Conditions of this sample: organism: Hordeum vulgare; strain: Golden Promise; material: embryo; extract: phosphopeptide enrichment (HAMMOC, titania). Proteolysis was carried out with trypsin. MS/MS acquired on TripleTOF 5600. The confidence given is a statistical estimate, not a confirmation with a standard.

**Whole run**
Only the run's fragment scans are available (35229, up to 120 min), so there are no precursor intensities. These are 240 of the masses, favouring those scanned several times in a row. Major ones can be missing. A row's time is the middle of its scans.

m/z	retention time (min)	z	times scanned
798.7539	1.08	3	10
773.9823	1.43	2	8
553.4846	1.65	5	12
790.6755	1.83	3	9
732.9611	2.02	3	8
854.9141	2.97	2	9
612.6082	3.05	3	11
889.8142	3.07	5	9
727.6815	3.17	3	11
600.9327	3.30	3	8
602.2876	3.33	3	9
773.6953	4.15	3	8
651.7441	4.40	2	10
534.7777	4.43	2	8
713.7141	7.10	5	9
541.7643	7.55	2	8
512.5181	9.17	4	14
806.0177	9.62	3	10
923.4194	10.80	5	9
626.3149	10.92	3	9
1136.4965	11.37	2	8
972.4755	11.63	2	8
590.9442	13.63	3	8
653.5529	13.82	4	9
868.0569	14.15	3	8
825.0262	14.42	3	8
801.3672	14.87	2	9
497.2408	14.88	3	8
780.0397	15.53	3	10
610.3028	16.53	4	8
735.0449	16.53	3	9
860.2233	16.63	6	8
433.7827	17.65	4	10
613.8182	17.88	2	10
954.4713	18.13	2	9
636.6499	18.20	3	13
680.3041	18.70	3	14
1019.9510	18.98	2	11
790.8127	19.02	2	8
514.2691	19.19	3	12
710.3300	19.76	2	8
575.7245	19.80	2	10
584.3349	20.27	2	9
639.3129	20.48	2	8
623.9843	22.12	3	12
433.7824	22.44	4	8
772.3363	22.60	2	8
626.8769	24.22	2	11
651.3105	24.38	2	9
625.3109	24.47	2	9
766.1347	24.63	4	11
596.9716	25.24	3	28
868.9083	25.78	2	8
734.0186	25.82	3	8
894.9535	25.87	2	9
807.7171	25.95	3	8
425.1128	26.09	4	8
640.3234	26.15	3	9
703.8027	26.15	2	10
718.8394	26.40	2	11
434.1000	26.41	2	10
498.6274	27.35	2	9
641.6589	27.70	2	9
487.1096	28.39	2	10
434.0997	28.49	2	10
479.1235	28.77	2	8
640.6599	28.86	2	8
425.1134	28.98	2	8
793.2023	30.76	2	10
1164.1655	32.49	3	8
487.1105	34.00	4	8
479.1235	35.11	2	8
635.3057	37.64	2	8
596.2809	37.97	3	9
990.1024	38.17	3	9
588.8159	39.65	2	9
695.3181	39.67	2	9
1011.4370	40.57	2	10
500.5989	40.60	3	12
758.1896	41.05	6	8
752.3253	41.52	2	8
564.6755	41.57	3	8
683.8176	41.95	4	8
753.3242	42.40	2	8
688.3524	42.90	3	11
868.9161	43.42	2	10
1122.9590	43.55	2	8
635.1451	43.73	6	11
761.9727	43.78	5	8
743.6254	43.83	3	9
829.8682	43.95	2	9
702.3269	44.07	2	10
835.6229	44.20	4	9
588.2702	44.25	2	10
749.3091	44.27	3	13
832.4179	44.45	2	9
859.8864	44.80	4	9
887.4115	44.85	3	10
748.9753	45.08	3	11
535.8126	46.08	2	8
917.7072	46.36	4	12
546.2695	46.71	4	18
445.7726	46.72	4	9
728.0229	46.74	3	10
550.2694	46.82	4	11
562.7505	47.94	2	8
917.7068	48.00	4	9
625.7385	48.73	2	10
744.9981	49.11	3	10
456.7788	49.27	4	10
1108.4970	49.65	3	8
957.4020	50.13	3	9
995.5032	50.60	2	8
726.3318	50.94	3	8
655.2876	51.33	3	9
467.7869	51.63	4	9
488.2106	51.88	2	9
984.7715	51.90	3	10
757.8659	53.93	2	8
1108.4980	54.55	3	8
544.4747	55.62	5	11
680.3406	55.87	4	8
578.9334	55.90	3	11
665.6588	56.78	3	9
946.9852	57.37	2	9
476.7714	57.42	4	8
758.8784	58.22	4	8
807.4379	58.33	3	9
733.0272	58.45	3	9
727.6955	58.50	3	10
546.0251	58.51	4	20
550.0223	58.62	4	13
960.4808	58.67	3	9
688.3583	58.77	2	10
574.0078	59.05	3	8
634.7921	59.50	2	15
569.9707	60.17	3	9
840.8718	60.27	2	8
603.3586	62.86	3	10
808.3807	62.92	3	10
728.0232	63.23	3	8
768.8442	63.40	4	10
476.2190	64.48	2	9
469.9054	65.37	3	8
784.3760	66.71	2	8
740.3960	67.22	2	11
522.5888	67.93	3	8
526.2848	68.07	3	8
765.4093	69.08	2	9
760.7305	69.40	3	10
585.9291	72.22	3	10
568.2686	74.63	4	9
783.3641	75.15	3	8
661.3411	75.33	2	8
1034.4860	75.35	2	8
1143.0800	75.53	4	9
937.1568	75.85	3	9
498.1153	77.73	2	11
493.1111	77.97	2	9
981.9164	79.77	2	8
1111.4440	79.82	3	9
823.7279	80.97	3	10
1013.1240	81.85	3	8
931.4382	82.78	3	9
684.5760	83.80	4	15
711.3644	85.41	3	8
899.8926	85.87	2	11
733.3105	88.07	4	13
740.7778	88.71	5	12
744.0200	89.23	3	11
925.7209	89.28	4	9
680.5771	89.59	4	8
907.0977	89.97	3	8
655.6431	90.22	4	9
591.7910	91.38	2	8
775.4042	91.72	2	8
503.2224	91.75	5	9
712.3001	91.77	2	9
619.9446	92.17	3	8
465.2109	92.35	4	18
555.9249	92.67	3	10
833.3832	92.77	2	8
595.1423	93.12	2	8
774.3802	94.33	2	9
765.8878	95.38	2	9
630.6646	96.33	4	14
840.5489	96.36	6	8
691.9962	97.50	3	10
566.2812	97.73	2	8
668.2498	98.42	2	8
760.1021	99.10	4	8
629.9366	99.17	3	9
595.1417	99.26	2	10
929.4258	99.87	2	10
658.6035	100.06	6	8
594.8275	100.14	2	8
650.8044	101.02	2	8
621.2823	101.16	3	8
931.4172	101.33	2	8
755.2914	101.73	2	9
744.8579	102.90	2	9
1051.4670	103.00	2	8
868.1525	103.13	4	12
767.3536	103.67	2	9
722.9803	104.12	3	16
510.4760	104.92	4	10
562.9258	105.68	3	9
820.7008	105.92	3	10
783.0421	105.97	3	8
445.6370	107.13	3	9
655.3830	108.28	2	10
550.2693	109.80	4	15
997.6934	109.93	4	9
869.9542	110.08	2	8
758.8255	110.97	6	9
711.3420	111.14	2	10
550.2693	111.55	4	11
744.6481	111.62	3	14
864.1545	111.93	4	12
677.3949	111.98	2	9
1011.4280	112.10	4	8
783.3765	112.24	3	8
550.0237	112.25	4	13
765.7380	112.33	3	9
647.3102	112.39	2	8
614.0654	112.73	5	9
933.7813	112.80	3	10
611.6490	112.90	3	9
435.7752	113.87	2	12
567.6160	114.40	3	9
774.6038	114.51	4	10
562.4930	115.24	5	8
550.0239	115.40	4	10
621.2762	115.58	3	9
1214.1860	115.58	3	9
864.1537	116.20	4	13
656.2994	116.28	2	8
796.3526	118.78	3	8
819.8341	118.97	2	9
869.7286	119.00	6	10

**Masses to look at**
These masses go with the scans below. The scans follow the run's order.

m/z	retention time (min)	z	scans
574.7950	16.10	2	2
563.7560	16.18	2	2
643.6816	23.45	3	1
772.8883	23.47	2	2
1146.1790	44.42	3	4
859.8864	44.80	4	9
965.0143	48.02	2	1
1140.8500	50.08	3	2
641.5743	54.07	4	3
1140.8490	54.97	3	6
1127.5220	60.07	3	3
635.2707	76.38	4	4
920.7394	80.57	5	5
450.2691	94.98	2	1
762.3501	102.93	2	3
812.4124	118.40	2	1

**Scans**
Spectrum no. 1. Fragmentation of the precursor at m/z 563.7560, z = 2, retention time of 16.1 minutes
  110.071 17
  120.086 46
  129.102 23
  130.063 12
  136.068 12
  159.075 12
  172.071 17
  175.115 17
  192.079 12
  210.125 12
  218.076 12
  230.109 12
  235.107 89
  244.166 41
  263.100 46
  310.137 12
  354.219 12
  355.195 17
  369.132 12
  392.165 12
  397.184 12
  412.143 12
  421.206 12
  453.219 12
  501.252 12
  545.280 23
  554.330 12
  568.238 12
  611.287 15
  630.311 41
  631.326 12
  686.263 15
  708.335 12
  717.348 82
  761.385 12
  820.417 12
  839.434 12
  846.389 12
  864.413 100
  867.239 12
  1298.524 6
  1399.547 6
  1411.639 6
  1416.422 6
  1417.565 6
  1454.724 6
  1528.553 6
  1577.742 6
Explained peaks: 244.166 (y2 +PK); 630.311 (y5 +EEQ); 717.348 (y6 +S); 864.413 (y7 +F); 263.100 (b2 +DF); 129.102 (y1-18); 355.195 (y3-17); 392.165 (b3-18); 235.107 (a2)
Proposed peptides:
1) DFFSEEQPK 0.99

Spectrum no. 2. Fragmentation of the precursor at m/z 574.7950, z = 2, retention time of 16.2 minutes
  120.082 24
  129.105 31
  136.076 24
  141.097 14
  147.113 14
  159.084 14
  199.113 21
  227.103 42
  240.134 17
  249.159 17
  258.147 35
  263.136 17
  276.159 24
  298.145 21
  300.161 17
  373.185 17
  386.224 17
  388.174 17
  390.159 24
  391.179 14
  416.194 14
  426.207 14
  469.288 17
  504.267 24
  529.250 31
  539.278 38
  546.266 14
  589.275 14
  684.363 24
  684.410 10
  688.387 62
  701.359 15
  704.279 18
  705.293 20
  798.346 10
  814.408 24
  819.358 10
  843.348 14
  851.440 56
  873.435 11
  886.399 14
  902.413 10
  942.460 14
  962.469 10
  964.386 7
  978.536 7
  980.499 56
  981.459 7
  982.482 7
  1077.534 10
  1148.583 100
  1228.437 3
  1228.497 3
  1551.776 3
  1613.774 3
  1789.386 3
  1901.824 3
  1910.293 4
Explained peaks: 147.113 (y1 +K); 276.159 (y2 +E); 391.179 (y3 +D); 504.267 (y4 +L); 688.387 (y6 +LA); 851.440 (y7 +Y); 980.499 (y8 +E); 1077.534 (y9 +P); 539.278 (y9^2); 298.145 (b3 +APE); 873.435 (b8); 258.147 (y2-18); 962.469 (y8-18); 1148.583 (p); 136.076 (Y immonium)
Proposed peptides:
1) APEYLALDEK 0.99

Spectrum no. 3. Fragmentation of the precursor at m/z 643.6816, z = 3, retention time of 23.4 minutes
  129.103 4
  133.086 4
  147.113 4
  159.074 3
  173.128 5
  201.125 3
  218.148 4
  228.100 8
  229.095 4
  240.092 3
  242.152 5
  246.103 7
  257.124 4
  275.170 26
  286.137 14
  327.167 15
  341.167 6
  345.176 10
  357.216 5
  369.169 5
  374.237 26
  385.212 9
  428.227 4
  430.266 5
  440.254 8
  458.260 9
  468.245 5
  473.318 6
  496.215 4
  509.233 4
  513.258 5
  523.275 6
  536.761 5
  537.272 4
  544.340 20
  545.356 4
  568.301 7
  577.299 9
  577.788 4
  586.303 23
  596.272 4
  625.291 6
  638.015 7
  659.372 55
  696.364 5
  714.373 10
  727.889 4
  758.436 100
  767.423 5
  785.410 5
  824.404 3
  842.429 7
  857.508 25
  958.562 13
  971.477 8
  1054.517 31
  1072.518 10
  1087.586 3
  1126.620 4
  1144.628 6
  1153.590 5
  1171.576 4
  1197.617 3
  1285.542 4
Explained peaks: 147.113 (y1 +K); 218.148 (y2 +A); 275.170 (y3 +G); 374.237 (y4 +V); 544.340 (y6 +AV); 659.372 (y7 +D); 758.436 (y8 +V); 857.508 (y9 +V); 958.562 (y10 +T); 1087.586 (y11 +E); 1144.628 (y12 +G); 159.074 (b2 +TG); 246.103 (b3 +S); 345.176 (b4 +V); 458.260 (b5 +L); 714.373 (b7 +QQ); 785.410 (b8 +A); 842.429 (b9 +G); 971.477 (b10 +E); 1072.518 (b11 +T); 1171.576 (b12 +V); 129.103 (y1-18); 201.125 (y2-17); 357.216 (y4-17); 1126.620 (y12-18); 1197.617 (y13-18); 727.889 (y15-17^2); 228.100 (b3-18); 327.167 (b4-18); 440.254 (b5-18); 568.301 (b6-18); 696.364 (b7-18); 1054.517 (b11-18); 1153.590 (b12-18); 430.266 (a5); 638.015 (p-17^3); 257.124 (int(QQ)); 286.137 (int(VDA))
Proposed peptides:
1) TGSVLQQAGETVVDAVVGAK 0.99

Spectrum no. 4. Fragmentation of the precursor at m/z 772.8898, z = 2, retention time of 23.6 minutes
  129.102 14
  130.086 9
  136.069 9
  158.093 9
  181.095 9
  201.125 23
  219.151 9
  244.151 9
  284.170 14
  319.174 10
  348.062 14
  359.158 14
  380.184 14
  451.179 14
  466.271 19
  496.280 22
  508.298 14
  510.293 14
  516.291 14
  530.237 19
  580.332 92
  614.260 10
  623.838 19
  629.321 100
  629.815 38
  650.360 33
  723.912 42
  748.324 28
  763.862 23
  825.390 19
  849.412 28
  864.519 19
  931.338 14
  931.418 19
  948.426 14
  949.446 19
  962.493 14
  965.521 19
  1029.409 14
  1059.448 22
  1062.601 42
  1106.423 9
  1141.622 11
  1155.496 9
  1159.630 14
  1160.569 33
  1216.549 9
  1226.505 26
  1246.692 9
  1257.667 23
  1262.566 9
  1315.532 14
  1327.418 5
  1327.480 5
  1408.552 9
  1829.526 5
Explained peaks: 284.170 (y2 +HK); 451.179 (y3 +S(ph)); 962.493 (y8); 1160.569 (y10 +PT); 629.321 (y11^2 +P); 201.125 (b2 +SL); 129.102 (y1-18); 130.086 (y1-17); 466.271 (y4-98); 650.360 (y6-98); 1062.601 (y10-98); 1159.630 (y11-98); 580.332 (y11-98^2); 1246.692 (y12-98); 623.838 (y12-98^2); 723.912 (p-98^2); 510.293 (int(PPTLT))
Proposed peptides:
1) SLSPPTLTPSIS(ph)HK 0.60
2) SLSPPTLTPS(ph)ISHK 0.25
3) SLSPPTLT(ph)PSISHK 0.10
The site of the modification is ambiguous.

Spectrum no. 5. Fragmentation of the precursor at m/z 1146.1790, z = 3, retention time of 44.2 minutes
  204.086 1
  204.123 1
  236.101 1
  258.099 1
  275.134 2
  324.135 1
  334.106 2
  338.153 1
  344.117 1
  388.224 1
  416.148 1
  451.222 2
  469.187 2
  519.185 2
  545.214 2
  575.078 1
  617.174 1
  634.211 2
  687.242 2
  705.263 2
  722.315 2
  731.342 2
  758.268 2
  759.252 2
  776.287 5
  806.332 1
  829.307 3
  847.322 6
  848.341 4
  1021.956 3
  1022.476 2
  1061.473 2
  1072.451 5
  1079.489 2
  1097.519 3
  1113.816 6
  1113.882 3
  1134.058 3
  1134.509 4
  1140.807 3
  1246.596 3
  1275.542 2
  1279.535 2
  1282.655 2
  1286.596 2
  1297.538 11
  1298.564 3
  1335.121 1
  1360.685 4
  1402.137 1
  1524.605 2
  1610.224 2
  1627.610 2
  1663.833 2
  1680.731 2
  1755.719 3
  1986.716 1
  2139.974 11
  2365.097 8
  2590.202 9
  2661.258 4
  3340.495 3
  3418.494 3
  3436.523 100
Explained peaks: 1360.685 (y12); 1021.956 (y18^2); 2139.974 (y19 +P); 1134.509 (y21^2 +GA); 2365.097 (y22 +P); 2590.202 (y24 +PQ); 2661.258 (y25 +A); 1402.137 (y27^2 +AA); 334.106 (b3 +AM(ox)D); 519.185 (b5 +GQ); 634.211 (b6 +D); 705.263 (b7 +A); 776.287 (b8 +A); 847.322 (b9 +A); 1072.451 (b11 +PQ); 1297.538 (b14 +PGA); 1246.596 (y11-17); 1061.473 (y19-18^2); 1097.519 (y20-17^2); 1134.058 (y22-98^2); 1286.596 (y24-18^2); 687.242 (b7-18); 758.268 (b8-18); 759.252 (b8-17); 829.307 (b9-18); 1279.535 (b14-18); 3436.523 (p)
Proposed peptides:
1) AM(ox)DGQDAAAPQPGAPPPHPSS(ph)PLTQQAM(ox)ELEGK 0.70
2) AM(ox)DGQDAAAPQPGAPPPHPS(ph)SPLTQQAM(ox)ELEGK 0.20
The site of the modification is ambiguous.

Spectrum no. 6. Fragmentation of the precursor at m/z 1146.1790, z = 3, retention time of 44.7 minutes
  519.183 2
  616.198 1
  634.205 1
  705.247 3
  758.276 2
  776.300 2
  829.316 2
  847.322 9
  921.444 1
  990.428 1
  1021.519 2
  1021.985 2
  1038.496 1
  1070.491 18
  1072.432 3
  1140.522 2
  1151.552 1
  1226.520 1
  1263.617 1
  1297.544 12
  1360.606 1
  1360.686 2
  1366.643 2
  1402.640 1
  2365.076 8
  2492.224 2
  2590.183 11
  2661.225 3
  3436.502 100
Explained peaks: 921.444 (y8); 1263.617 (y11 +LTQ); 1360.686 (y12 +P); 1021.985 (y18^2); 1070.491 (y19^2 +P); 2365.076 (y22 +PGA); 2590.183 (y24 +PQ); 2661.225 (y25 +A); 1366.643 (y26^2 +A); 519.183 (b5); 634.205 (b6 +D); 705.247 (b7 +A); 776.300 (b8 +A); 847.322 (b9 +A); 1072.432 (b11 +PQ); 1226.520 (b13 +PG); 1297.544 (b14 +A); 1021.519 (y19-98^2); 1038.496 (y19-64^2); 2492.224 (y24-98); 616.198 (b6-18); 758.276 (b8-18); 829.316 (b9-18); 1140.522 (p-17^3); 3436.502 (p)
Proposed peptides:
1) AM(ox)DGQDAAAPQPGAPPPHPSS(ph)PLTQQAM(ox)ELEGK 0.70
2) AM(ox)DGQDAAAPQPGAPPPHPS(ph)SPLTQQAM(ox)ELEGK 0.20
The site of the modification is ambiguous.

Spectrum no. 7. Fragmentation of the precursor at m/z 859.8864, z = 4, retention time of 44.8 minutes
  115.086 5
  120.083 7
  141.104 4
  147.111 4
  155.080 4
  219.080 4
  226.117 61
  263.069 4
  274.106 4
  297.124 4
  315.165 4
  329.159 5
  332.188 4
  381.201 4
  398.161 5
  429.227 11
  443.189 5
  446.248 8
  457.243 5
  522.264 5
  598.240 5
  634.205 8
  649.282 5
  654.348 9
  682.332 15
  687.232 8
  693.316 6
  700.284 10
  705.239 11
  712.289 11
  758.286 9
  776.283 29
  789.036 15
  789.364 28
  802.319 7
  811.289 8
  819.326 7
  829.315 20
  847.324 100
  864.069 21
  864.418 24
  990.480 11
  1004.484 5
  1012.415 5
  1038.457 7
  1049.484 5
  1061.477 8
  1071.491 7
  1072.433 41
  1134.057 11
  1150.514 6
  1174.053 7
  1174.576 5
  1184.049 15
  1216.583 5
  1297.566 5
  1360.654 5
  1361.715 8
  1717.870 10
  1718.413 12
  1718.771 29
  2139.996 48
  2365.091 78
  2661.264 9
Explained peaks: 147.111 (y1 +K); 1049.484 (y9); 1360.654 (y12 +PLT); 2139.996 (y19); 2365.091 (y22 +PGA); 789.036 (y22^3); 864.069 (y24^3 +PQ); 2661.264 (y25 +A); 219.080 (b2 +AM(ox)); 634.205 (b6); 705.239 (b7 +A); 776.283 (b8 +A); 847.324 (b9 +A); 1072.433 (b11 +PQ); 1297.566 (b14 +PGA); 315.165 (y3-18); 429.227 (y4-17); 1061.477 (y19-18^2); 1134.057 (y22-98^2); 1174.053 (y22-18^2); 155.080 (b2-64); 687.232 (b7-18); 712.289 (b8-64); 758.286 (b8-18); 829.315 (b9-18); 1038.457 (b22-98^2); 819.326 (a9); 226.117 (int(PQ)); 263.069 (int(M(ox)D)); 789.364 (y22^3 isotope)
Proposed peptides:
1) AM(ox)DGQDAAAPQPGAPPPHPSS(ph)PLTQQAM(ox)ELEGK 0.65
2) AM(ox)DGQDAAAPQPGAPPPHPS(ph)SPLTQQAM(ox)ELEGK 0.25
The site of the modification is ambiguous.

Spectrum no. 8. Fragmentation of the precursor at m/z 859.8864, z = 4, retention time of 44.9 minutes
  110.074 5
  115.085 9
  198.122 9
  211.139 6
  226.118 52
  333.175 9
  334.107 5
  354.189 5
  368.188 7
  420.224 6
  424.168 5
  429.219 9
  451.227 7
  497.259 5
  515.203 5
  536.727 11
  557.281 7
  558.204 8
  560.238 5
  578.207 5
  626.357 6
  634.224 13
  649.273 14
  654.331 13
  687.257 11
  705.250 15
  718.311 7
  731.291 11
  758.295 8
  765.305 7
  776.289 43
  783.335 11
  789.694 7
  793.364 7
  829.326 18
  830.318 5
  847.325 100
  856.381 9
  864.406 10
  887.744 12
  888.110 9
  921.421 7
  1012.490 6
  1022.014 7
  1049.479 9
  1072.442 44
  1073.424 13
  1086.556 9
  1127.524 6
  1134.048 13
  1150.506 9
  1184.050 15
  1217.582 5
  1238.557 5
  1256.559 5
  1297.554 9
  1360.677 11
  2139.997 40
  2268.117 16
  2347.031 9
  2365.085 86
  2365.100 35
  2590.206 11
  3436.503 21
Explained peaks: 333.175 (y3 +EGK); 793.364 (y7); 921.421 (y8 +Q); 1049.479 (y9 +Q); 1360.677 (y12 +PLT); 856.381 (y15^2 +PSS(ph)); 2139.997 (y19); 2365.085 (y22 +PGA); 2590.206 (y24 +PQ); 887.744 (y25^3 +A); 334.107 (b3 +AM(ox)D); 634.224 (b6 +GQD); 705.250 (b7 +A); 776.289 (b8 +A); 847.325 (b9 +A); 1072.442 (b11 +PQ); 1297.554 (b14 +PGA); 1134.048 (y22-98^2); 1238.557 (y23-17^2); 829.326 (b9-18); 3436.503 (p); 198.122 (int(PQ-28)); 226.118 (int(PQ)); 420.224 (int(PGAPP)); 451.227 (int(PQPGA))
Proposed peptides:
1) AM(ox)DGQDAAAPQPGAPPPHPSS(ph)PLTQQAM(ox)ELEGK 0.70
2) AM(ox)DGQDAAAPQPGAPPPHPS(ph)SPLTQQAM(ox)ELEGK 0.20
The site of the modification is ambiguous.

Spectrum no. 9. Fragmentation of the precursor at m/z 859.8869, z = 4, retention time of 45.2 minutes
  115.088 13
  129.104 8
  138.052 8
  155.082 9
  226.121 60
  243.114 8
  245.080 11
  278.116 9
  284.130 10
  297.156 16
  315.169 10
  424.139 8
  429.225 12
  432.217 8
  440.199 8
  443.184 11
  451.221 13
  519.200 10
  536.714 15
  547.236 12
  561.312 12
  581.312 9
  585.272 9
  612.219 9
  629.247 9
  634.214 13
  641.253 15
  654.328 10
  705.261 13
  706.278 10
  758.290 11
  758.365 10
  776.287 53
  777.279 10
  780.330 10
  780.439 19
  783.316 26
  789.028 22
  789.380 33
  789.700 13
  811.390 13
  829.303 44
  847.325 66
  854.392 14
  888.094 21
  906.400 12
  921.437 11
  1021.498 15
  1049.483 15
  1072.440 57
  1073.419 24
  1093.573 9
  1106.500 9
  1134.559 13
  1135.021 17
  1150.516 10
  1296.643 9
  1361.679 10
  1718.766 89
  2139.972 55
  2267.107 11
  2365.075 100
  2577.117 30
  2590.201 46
Explained peaks: 921.437 (y8); 1049.483 (y9 +Q); 2139.972 (y19); 2365.075 (y22 +PGA); 789.028 (y22^3); 2590.201 (y24 +PQ); 634.214 (b6); 705.261 (b7 +A); 776.287 (b8 +A); 847.325 (b9 +A); 1072.440 (b11 +PQ); 129.104 (y1-18); 315.169 (y3-18); 1021.498 (y19-98^2); 2267.107 (y22-98); 155.082 (b2-64); 641.253 (b7-64); 758.290 (b8-18); 829.303 (b9-18); 854.392 (b18-18^2); 1718.766 (p^2); 297.156 (int(APQ)); 429.225 (int(PPPH))
Proposed peptides:
1) AM(ox)DGQDAAAPQPGAPPPHPSS(ph)PLTQQAM(ox)ELEGK 0.55
2) AM(ox)DGQDAAAPQPGAPPPHPS(ph)SPLTQQAM(ox)ELEGK 0.25
3) AM(ox)DGQDAAAPQPGAPPPHPSSPLT(ph)QQAM(ox)ELEGK 0.10
The site of the modification is ambiguous.

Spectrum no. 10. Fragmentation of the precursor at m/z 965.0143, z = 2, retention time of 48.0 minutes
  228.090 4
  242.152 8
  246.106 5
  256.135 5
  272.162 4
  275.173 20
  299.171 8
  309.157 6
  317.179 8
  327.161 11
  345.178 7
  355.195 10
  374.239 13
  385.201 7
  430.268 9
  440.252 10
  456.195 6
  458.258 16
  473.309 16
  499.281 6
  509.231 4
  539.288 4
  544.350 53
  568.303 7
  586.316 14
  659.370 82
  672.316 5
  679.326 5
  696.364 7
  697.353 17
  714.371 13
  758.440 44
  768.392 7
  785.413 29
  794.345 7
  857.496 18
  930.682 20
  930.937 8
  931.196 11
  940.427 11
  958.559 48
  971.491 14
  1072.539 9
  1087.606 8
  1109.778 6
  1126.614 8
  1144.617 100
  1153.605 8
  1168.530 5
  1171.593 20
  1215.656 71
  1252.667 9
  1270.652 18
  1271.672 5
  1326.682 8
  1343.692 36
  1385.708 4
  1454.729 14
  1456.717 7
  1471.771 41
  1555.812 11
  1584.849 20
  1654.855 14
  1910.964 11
Same neutral mass as scan 3, at another charge, but 25 min later. Shared peaks include that scan's y4, y6, y7, y8, y9, y10, y11 and y12.
Explained peaks: 275.173 (y3 +GAK); 374.239 (y4 +V); 473.309 (y5 +V); 544.350 (y6 +A); 659.370 (y7 +D); 758.440 (y8 +V); 857.496 (y9 +V); 958.559 (y10 +T); 1087.606 (y11 +E); 1144.617 (y12 +G); 1215.656 (y13 +A); 1343.692 (y14 +Q); 1471.771 (y15 +Q); 1584.849 (y16 +L); 246.106 (b3 +TGS); 345.178 (b4 +V); 458.258 (b5 +L); 586.316 (b6 +Q); 714.371 (b7 +Q); 785.413 (b8 +A); 971.491 (b10 +GE); 1072.539 (b11 +T); 1171.593 (b12 +V); 1270.652 (b13 +V); 1385.708 (b14 +D); 1456.717 (b15 +A); 1555.812 (b16 +V); 1654.855 (b17 +V); 1126.614 (y12-18); 1326.682 (y14-17); 1454.729 (y15-17); 327.161 (b4-18); 440.252 (b5-18); 568.303 (b6-18); 696.364 (b7-18); 697.353 (b7-17); 768.392 (b8-17); 1153.605 (b12-18); 1252.667 (b13-18); 317.179 (a4); 430.268 (a5); 242.152 (int(LQ))
Proposed peptides:
1) TGSVLQQAGETVVDAVVGAK 0.99

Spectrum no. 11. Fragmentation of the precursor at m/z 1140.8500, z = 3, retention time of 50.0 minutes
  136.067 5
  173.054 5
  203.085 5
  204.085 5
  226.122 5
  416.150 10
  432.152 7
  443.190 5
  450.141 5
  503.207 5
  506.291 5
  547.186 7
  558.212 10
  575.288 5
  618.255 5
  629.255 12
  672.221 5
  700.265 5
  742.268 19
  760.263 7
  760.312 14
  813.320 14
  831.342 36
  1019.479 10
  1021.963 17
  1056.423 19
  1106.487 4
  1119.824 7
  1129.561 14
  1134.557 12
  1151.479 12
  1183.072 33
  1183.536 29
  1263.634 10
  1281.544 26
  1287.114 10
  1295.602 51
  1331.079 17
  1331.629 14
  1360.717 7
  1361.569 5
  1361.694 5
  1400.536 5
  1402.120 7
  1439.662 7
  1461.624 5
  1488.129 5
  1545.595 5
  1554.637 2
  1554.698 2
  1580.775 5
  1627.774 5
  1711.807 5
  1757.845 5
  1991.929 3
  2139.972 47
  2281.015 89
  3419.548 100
Explained peaks: 1263.634 (y11); 1021.963 (y18^2); 2139.972 (y19 +P); 1295.602 (y24^2); 203.085 (b2 +AM); 831.342 (b9); 1056.423 (b11 +PQ); 1281.544 (b14 +PGA); 1488.129 (b29^2); 1287.114 (y24-17^2); 672.221 (b7-17); 813.320 (b9-18); 1361.569 (b15-17); 1554.698 (b17-18); 432.152 (int(MDGQ))
Proposed peptides:
1) AMDGQDAAAPQPGAPPPHPSS(ph)PLTQQAM(ox)ELEGK 0.40
2) AMDGQDAAAPQPGAPPPHPS(ph)SPLTQQAM(ox)ELEGK 0.10
3) AMDGQDAAAPQPGAPPPHPSSPLT(ph)QQAM(ox)ELEGK 0.05
4) something unlisted 0.45
The site of the modification is ambiguous.

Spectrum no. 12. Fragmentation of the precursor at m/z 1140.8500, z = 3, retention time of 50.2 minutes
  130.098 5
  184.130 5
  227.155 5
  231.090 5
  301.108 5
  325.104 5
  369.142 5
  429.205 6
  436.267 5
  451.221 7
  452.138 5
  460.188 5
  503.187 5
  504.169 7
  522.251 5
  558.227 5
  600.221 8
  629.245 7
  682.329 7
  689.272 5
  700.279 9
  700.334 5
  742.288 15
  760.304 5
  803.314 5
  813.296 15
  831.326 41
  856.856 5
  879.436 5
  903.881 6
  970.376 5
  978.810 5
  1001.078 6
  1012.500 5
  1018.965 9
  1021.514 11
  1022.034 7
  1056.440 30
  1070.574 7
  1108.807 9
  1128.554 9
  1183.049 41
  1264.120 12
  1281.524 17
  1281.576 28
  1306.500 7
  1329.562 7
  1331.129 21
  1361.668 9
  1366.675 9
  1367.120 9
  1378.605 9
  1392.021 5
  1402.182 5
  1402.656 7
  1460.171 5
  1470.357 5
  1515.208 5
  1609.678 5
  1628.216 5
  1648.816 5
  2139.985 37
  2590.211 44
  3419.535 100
Explained peaks: 2139.985 (y19); 1183.049 (y22^2 +PGA); 2590.211 (y24 +PQ); 1331.129 (y25^2 +A); 1402.182 (y27^2 +AA); 503.187 (b5); 760.304 (b8 +DAA); 831.326 (b9 +A); 1056.440 (b11 +PQ); 1281.576 (b14 +PGA); 1378.605 (b15 +P); 1021.514 (y19-98^2); 1515.208 (y29-17^2); 742.288 (b8-18)
Proposed peptides:
1) AMDGQDAAAPQPGAPPPHPSS(ph)PLTQQAM(ox)ELEGK 0.25
2) AMDGQDAAAPQPGAPPPHPSSPLT(ph)QQAM(ox)ELEGK 0.25
3) AMDGQDAAAPQPGAPPPHPS(ph)SPLTQQAM(ox)ELEGK 0.10
4) something unlisted 0.40
The site of the modification is ambiguous.

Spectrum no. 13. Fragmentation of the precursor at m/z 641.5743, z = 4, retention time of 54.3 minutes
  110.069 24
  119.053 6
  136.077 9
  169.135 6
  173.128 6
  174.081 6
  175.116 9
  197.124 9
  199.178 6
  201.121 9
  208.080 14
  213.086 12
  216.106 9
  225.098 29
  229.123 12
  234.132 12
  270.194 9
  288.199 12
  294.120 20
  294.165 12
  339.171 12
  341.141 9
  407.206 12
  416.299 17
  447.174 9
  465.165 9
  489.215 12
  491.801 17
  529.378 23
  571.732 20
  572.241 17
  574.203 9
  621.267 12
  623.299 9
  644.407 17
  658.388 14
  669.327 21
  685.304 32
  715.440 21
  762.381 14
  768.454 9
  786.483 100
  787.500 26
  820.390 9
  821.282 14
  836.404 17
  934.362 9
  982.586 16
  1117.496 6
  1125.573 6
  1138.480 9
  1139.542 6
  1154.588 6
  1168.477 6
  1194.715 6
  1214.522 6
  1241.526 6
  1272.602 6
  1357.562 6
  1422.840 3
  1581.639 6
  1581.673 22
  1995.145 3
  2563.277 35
Explained peaks: 416.299 (y3 +LRK); 529.378 (y4 +I); 644.407 (y5 +D); 715.440 (y6 +A); 786.483 (y7 +A); 982.586 (y9 +PV); 491.801 (y9^2); 225.098 (b2 +SH); 821.282 (b7); 934.362 (b8 +L); 571.732 (b10^2 +HA); 1241.526 (b11 +V); 621.267 (b11^2); 685.304 (b12^2 +Q); 1581.673 (b14 +PD); 294.120 (b3-98); 407.206 (b4-98); 574.203 (b5-18); 836.404 (b8-98); 173.128 (int(IS-28)); 201.121 (int(IS)); 213.086 (int(PD)); 270.194 (int(LR)); 110.069 (H immonium)
Proposed peptides:
1) SHS(ph)ISNDLHAVQPDPVAADILRK 0.90

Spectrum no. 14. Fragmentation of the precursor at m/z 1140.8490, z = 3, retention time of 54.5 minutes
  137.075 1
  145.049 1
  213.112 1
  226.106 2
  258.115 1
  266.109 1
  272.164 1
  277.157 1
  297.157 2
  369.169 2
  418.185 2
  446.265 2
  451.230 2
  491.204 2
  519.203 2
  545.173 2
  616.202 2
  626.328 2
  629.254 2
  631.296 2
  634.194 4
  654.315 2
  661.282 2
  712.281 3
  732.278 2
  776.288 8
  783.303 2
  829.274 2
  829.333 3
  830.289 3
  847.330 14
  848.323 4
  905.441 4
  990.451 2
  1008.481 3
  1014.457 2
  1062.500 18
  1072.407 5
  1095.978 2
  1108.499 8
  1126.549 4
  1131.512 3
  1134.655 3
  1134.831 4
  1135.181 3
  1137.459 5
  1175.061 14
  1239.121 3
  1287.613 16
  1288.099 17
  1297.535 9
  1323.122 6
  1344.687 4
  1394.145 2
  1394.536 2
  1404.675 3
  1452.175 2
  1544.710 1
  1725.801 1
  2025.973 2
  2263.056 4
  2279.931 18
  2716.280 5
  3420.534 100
Explained peaks: 446.265 (y4); 905.441 (y8); 1344.687 (y12); 1062.500 (y19^2); 1175.061 (y22^2 +PGA); 1287.613 (y24^2 +PQ); 1323.122 (y25^2 +A); 2716.280 (y26 +A); 1394.145 (y27^2 +A); 776.288 (b8); 847.330 (b9 +A); 1297.535 (b14); 1544.710 (b30^2); 2025.973 (y19-98); 616.202 (b6-18); 830.289 (b9-17); 1134.831 (p-18^3); 1135.181 (p-17^3); 3420.534 (p); 297.157 (int(APQ)); 451.230 (int(PQPGA))
Proposed peptides:
1) AM(ox)DGQDAAAPQPGAPPPHPSS(ph)PLTQQAMELEGK 0.70
2) AM(ox)DGQDAAAPQPGAPPPHPS(ph)SPLTQQAMELEGK 0.15
The site of the modification is ambiguous.

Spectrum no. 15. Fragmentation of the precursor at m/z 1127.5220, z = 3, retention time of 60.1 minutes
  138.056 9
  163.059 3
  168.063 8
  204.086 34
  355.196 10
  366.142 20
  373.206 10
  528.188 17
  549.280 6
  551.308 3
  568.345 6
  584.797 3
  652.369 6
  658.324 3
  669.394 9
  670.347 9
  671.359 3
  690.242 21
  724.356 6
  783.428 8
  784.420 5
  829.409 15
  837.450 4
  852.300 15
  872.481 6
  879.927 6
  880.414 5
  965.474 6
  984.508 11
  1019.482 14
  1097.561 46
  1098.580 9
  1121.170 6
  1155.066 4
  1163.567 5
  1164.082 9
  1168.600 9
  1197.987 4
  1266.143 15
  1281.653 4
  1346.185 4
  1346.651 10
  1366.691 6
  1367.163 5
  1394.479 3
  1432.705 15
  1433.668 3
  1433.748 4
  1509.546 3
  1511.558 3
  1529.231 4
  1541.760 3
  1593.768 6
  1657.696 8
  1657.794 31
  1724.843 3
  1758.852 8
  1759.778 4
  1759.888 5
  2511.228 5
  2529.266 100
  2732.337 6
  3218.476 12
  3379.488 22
Explained peaks: 724.356 (y6); 837.450 (y7 +L); 1097.561 (y9 +PY); 549.280 (y9^2); 1168.600 (y10 +A); 584.797 (y10^2); 1657.794 (y15); 829.409 (y15^2); 1758.852 (y16 +T); 879.927 (y16^2); 568.345 (b6); 669.394 (b7 +T); 652.369 (b7-17); 138.056 (oxonium HexNAc fragment); 168.063 (oxonium HexNAc-2H2O); 204.086 (oxonium HexNAc); 366.142 (oxonium HexHexNAc); 528.188 (oxonium Hex2HexNAc); 965.474 (Y3^3); 1019.482 (Y4^3); 1366.691 (Y2^2); 2529.266 (Y1); 2732.337 (Y2); 3218.476 (Y5)
Proposed peptides:
1) VAVAN(HexNAc2Hex4)ITPGSM(ox)TAPYLNTQSFK 0.90

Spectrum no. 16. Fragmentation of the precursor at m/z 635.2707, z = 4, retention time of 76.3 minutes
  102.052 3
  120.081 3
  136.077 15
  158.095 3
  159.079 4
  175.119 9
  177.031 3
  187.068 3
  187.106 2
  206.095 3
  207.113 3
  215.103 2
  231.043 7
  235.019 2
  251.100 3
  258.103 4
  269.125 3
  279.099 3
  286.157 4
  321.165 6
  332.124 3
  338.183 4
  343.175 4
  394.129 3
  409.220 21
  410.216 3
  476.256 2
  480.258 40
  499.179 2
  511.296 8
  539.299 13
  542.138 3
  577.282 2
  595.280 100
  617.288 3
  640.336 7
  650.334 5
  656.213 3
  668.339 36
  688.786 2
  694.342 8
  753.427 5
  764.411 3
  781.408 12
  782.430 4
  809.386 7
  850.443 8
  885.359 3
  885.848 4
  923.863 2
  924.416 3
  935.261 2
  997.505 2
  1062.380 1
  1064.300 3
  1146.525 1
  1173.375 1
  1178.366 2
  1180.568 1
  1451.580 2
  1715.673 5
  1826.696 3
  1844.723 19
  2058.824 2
Explained peaks: 175.119 (y1 +R); 338.183 (y2 +Y); 409.220 (y3 +A); 480.258 (y4 +A); 595.280 (y5 +D); 694.342 (y6 +V); 809.386 (y7 +D); 924.416 (y8 +D); 343.175 (b3 +ERG); 539.299 (b5 +PV); 668.339 (b6 +E); 781.408 (b7 +I); 1451.580 (b10 +C(gsh)FD); 1844.723 (b13 +YDD); 2058.824 (b15 +VD); 158.095 (y1-17); 577.282 (y5-18); 269.125 (b2-17); 650.334 (b6-18); 1826.696 (b13-18); 753.427 (a7); 215.103 (int(DV)); 279.099 (int(DY)); 120.081 (F immonium); 136.077 (Y immonium)
Proposed peptides:
1) ERGPVEIC(gsh)FDYDDVDAAYR 0.80
2) something unlisted 0.20

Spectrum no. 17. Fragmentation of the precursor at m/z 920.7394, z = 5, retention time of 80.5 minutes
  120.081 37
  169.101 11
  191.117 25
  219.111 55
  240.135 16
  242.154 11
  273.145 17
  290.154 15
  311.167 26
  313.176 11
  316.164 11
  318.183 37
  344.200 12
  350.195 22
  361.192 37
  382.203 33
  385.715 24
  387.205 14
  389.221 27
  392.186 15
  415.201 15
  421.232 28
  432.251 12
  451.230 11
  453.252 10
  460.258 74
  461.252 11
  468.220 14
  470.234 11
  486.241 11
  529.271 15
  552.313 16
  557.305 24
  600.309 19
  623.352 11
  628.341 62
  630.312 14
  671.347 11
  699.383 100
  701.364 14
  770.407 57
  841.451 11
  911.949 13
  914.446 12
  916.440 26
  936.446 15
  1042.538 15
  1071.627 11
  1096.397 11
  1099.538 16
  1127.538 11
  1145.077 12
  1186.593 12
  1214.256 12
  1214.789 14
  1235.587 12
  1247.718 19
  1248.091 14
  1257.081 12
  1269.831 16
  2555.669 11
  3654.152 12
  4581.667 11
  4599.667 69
Explained peaks: no ion series assigned
Proposed peptides: no peptide assigned

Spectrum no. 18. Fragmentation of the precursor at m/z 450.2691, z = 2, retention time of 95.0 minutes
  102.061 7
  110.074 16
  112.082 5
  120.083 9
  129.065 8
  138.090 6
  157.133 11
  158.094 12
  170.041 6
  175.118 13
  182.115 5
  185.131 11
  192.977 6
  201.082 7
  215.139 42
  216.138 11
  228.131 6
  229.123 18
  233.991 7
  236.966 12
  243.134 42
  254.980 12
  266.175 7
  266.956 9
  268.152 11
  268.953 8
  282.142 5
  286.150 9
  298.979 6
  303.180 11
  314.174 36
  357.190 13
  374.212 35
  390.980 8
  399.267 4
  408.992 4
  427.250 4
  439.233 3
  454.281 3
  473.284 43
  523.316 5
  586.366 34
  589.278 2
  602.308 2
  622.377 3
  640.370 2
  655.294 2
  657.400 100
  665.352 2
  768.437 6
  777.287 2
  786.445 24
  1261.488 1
Explained peaks: 175.118 (y1 +R); 303.180 (y3 +GA); 374.212 (y4 +A); 473.284 (y5 +V); 586.366 (y6 +L); 657.400 (y7 +A); 786.445 (y8 +E); 243.134 (b2 +LE); 314.174 (b3 +A); 427.250 (b4 +L); 158.094 (y1-17); 286.150 (y3-17); 357.190 (y4-17); 640.370 (y7-17); 768.437 (y8-18); 215.139 (a2); 129.065 (int(AG))
Proposed peptides:
1) LEALVAGAR 0.99

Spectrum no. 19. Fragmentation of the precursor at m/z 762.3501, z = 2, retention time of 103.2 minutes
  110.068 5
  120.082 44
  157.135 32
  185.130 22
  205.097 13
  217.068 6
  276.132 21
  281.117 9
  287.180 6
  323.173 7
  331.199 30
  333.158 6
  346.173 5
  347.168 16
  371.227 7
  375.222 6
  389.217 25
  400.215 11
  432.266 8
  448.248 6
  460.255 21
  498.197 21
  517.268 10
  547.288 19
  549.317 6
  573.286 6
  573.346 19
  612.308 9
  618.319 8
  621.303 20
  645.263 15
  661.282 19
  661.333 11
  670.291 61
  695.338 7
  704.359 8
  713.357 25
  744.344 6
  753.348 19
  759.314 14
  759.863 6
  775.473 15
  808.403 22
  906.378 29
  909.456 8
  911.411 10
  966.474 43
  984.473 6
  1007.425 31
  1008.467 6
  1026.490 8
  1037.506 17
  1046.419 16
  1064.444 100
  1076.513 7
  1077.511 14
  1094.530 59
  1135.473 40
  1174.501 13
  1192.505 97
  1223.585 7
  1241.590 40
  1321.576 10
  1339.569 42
Explained peaks: 331.199 (y3 +PSK); 498.197 (y4 +S(ph)); 645.263 (y5 +F); 759.314 (y6 +N); 906.378 (y7 +F); 1007.425 (y8 +T); 1064.444 (y9 +G); 1135.473 (y10 +A); 1192.505 (y11 +G); 1339.569 (y12 +F); 670.291 (y12^2); 185.130 (b2 +AI); 389.217 (b4 +FG); 460.255 (b5 +A); 517.268 (b6 +G); 618.319 (b7 +T); 1026.490 (b10 +FNF); 400.215 (y4-98); 547.288 (y5-98); 661.333 (y6-98); 808.403 (y7-98); 909.456 (y8-98); 966.474 (y9-98); 1046.419 (y9-18); 1037.506 (y10-98); 1094.530 (y11-98); 1174.501 (y11-18); 1241.590 (y12-98); 1321.576 (y12-18); 621.303 (y12-98^2); 661.282 (y12-18^2); 157.135 (a2); 713.357 (p-98^2); 753.348 (p-18^2); 205.097 (int(FG)); 276.132 (int(FGA)); 333.158 (int(FGAG)); 120.082 (F immonium)
Proposed peptides:
1) AIFGAGTFNFS(ph)PSK 0.80
2) AIFGAGTFNFSPS(ph)K 0.15
The site of the modification is ambiguous.

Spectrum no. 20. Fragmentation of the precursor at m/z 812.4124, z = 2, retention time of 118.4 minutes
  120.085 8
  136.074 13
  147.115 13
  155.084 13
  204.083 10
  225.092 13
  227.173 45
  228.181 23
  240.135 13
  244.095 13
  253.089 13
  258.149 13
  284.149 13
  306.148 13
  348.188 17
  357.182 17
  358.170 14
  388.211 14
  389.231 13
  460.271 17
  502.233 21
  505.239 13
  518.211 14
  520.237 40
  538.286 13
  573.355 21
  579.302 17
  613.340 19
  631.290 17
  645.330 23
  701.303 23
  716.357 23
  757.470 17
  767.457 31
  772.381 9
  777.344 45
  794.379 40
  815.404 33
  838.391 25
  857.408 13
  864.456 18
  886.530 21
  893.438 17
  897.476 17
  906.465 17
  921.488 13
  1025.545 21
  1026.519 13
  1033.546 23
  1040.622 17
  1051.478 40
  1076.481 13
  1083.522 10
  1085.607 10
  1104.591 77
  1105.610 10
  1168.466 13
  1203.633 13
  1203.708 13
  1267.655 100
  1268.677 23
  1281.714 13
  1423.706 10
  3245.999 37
Explained peaks: 147.115 (y1 +K); 460.271 (y4 +ALE); 573.355 (y5 +L); 757.470 (y7 +LA); 886.530 (y8 +E); 1033.546 (y9 +M(ox)); 1104.591 (y10 +A); 1267.655 (y11 +Y); 244.095 (b3 +GDA); 357.182 (b4 +L); 520.237 (b5 +Y); 1051.478 (b10); 258.149 (y2-18); 502.233 (b5-18); 348.188 (int(ALY)); 136.074 (Y immonium)
Proposed peptides:
1) GDALYAM(ox)ELALALEK 0.90

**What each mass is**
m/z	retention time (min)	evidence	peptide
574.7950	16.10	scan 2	APEYLALDEK
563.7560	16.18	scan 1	DFFSEEQPK
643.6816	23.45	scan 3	TGSVLQQAGETVVDAVVGAK
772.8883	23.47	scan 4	SLSPPTLTPSIS(ph)HK (site uncertain)
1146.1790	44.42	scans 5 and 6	AM(ox)DGQDAAAPQPGAPPPHPSS(ph)PLTQQAM(ox)ELEGK (site uncertain)
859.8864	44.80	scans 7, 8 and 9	AM(ox)DGQDAAAPQPGAPPPHPSS(ph)PLTQQAM(ox)ELEGK (site uncertain)
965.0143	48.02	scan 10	TGSVLQQAGETVVDAVVGAK
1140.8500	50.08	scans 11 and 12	AMDGQDAAAPQPGAPPPHPSS(ph)PLTQQAM(ox)ELEGK (only a guess)
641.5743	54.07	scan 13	SHS(ph)ISNDLHAVQPDPVAADILRK
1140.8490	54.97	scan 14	AM(ox)DGQDAAAPQPGAPPPHPSS(ph)PLTQQAMELEGK (site uncertain)
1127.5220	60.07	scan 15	VAVAN(HexNAc2Hex4)ITPGSM(ox)TAPYLNTQSFK
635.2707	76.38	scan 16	ERGPVEIC(gsh)FDYDDVDAAYR (uncertain)
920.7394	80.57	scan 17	unassigned
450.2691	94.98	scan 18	LEALVAGAR
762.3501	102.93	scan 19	AIFGAGTFNFS(ph)PSK (site uncertain)
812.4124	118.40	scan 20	GDALYAM(ox)ELALALEK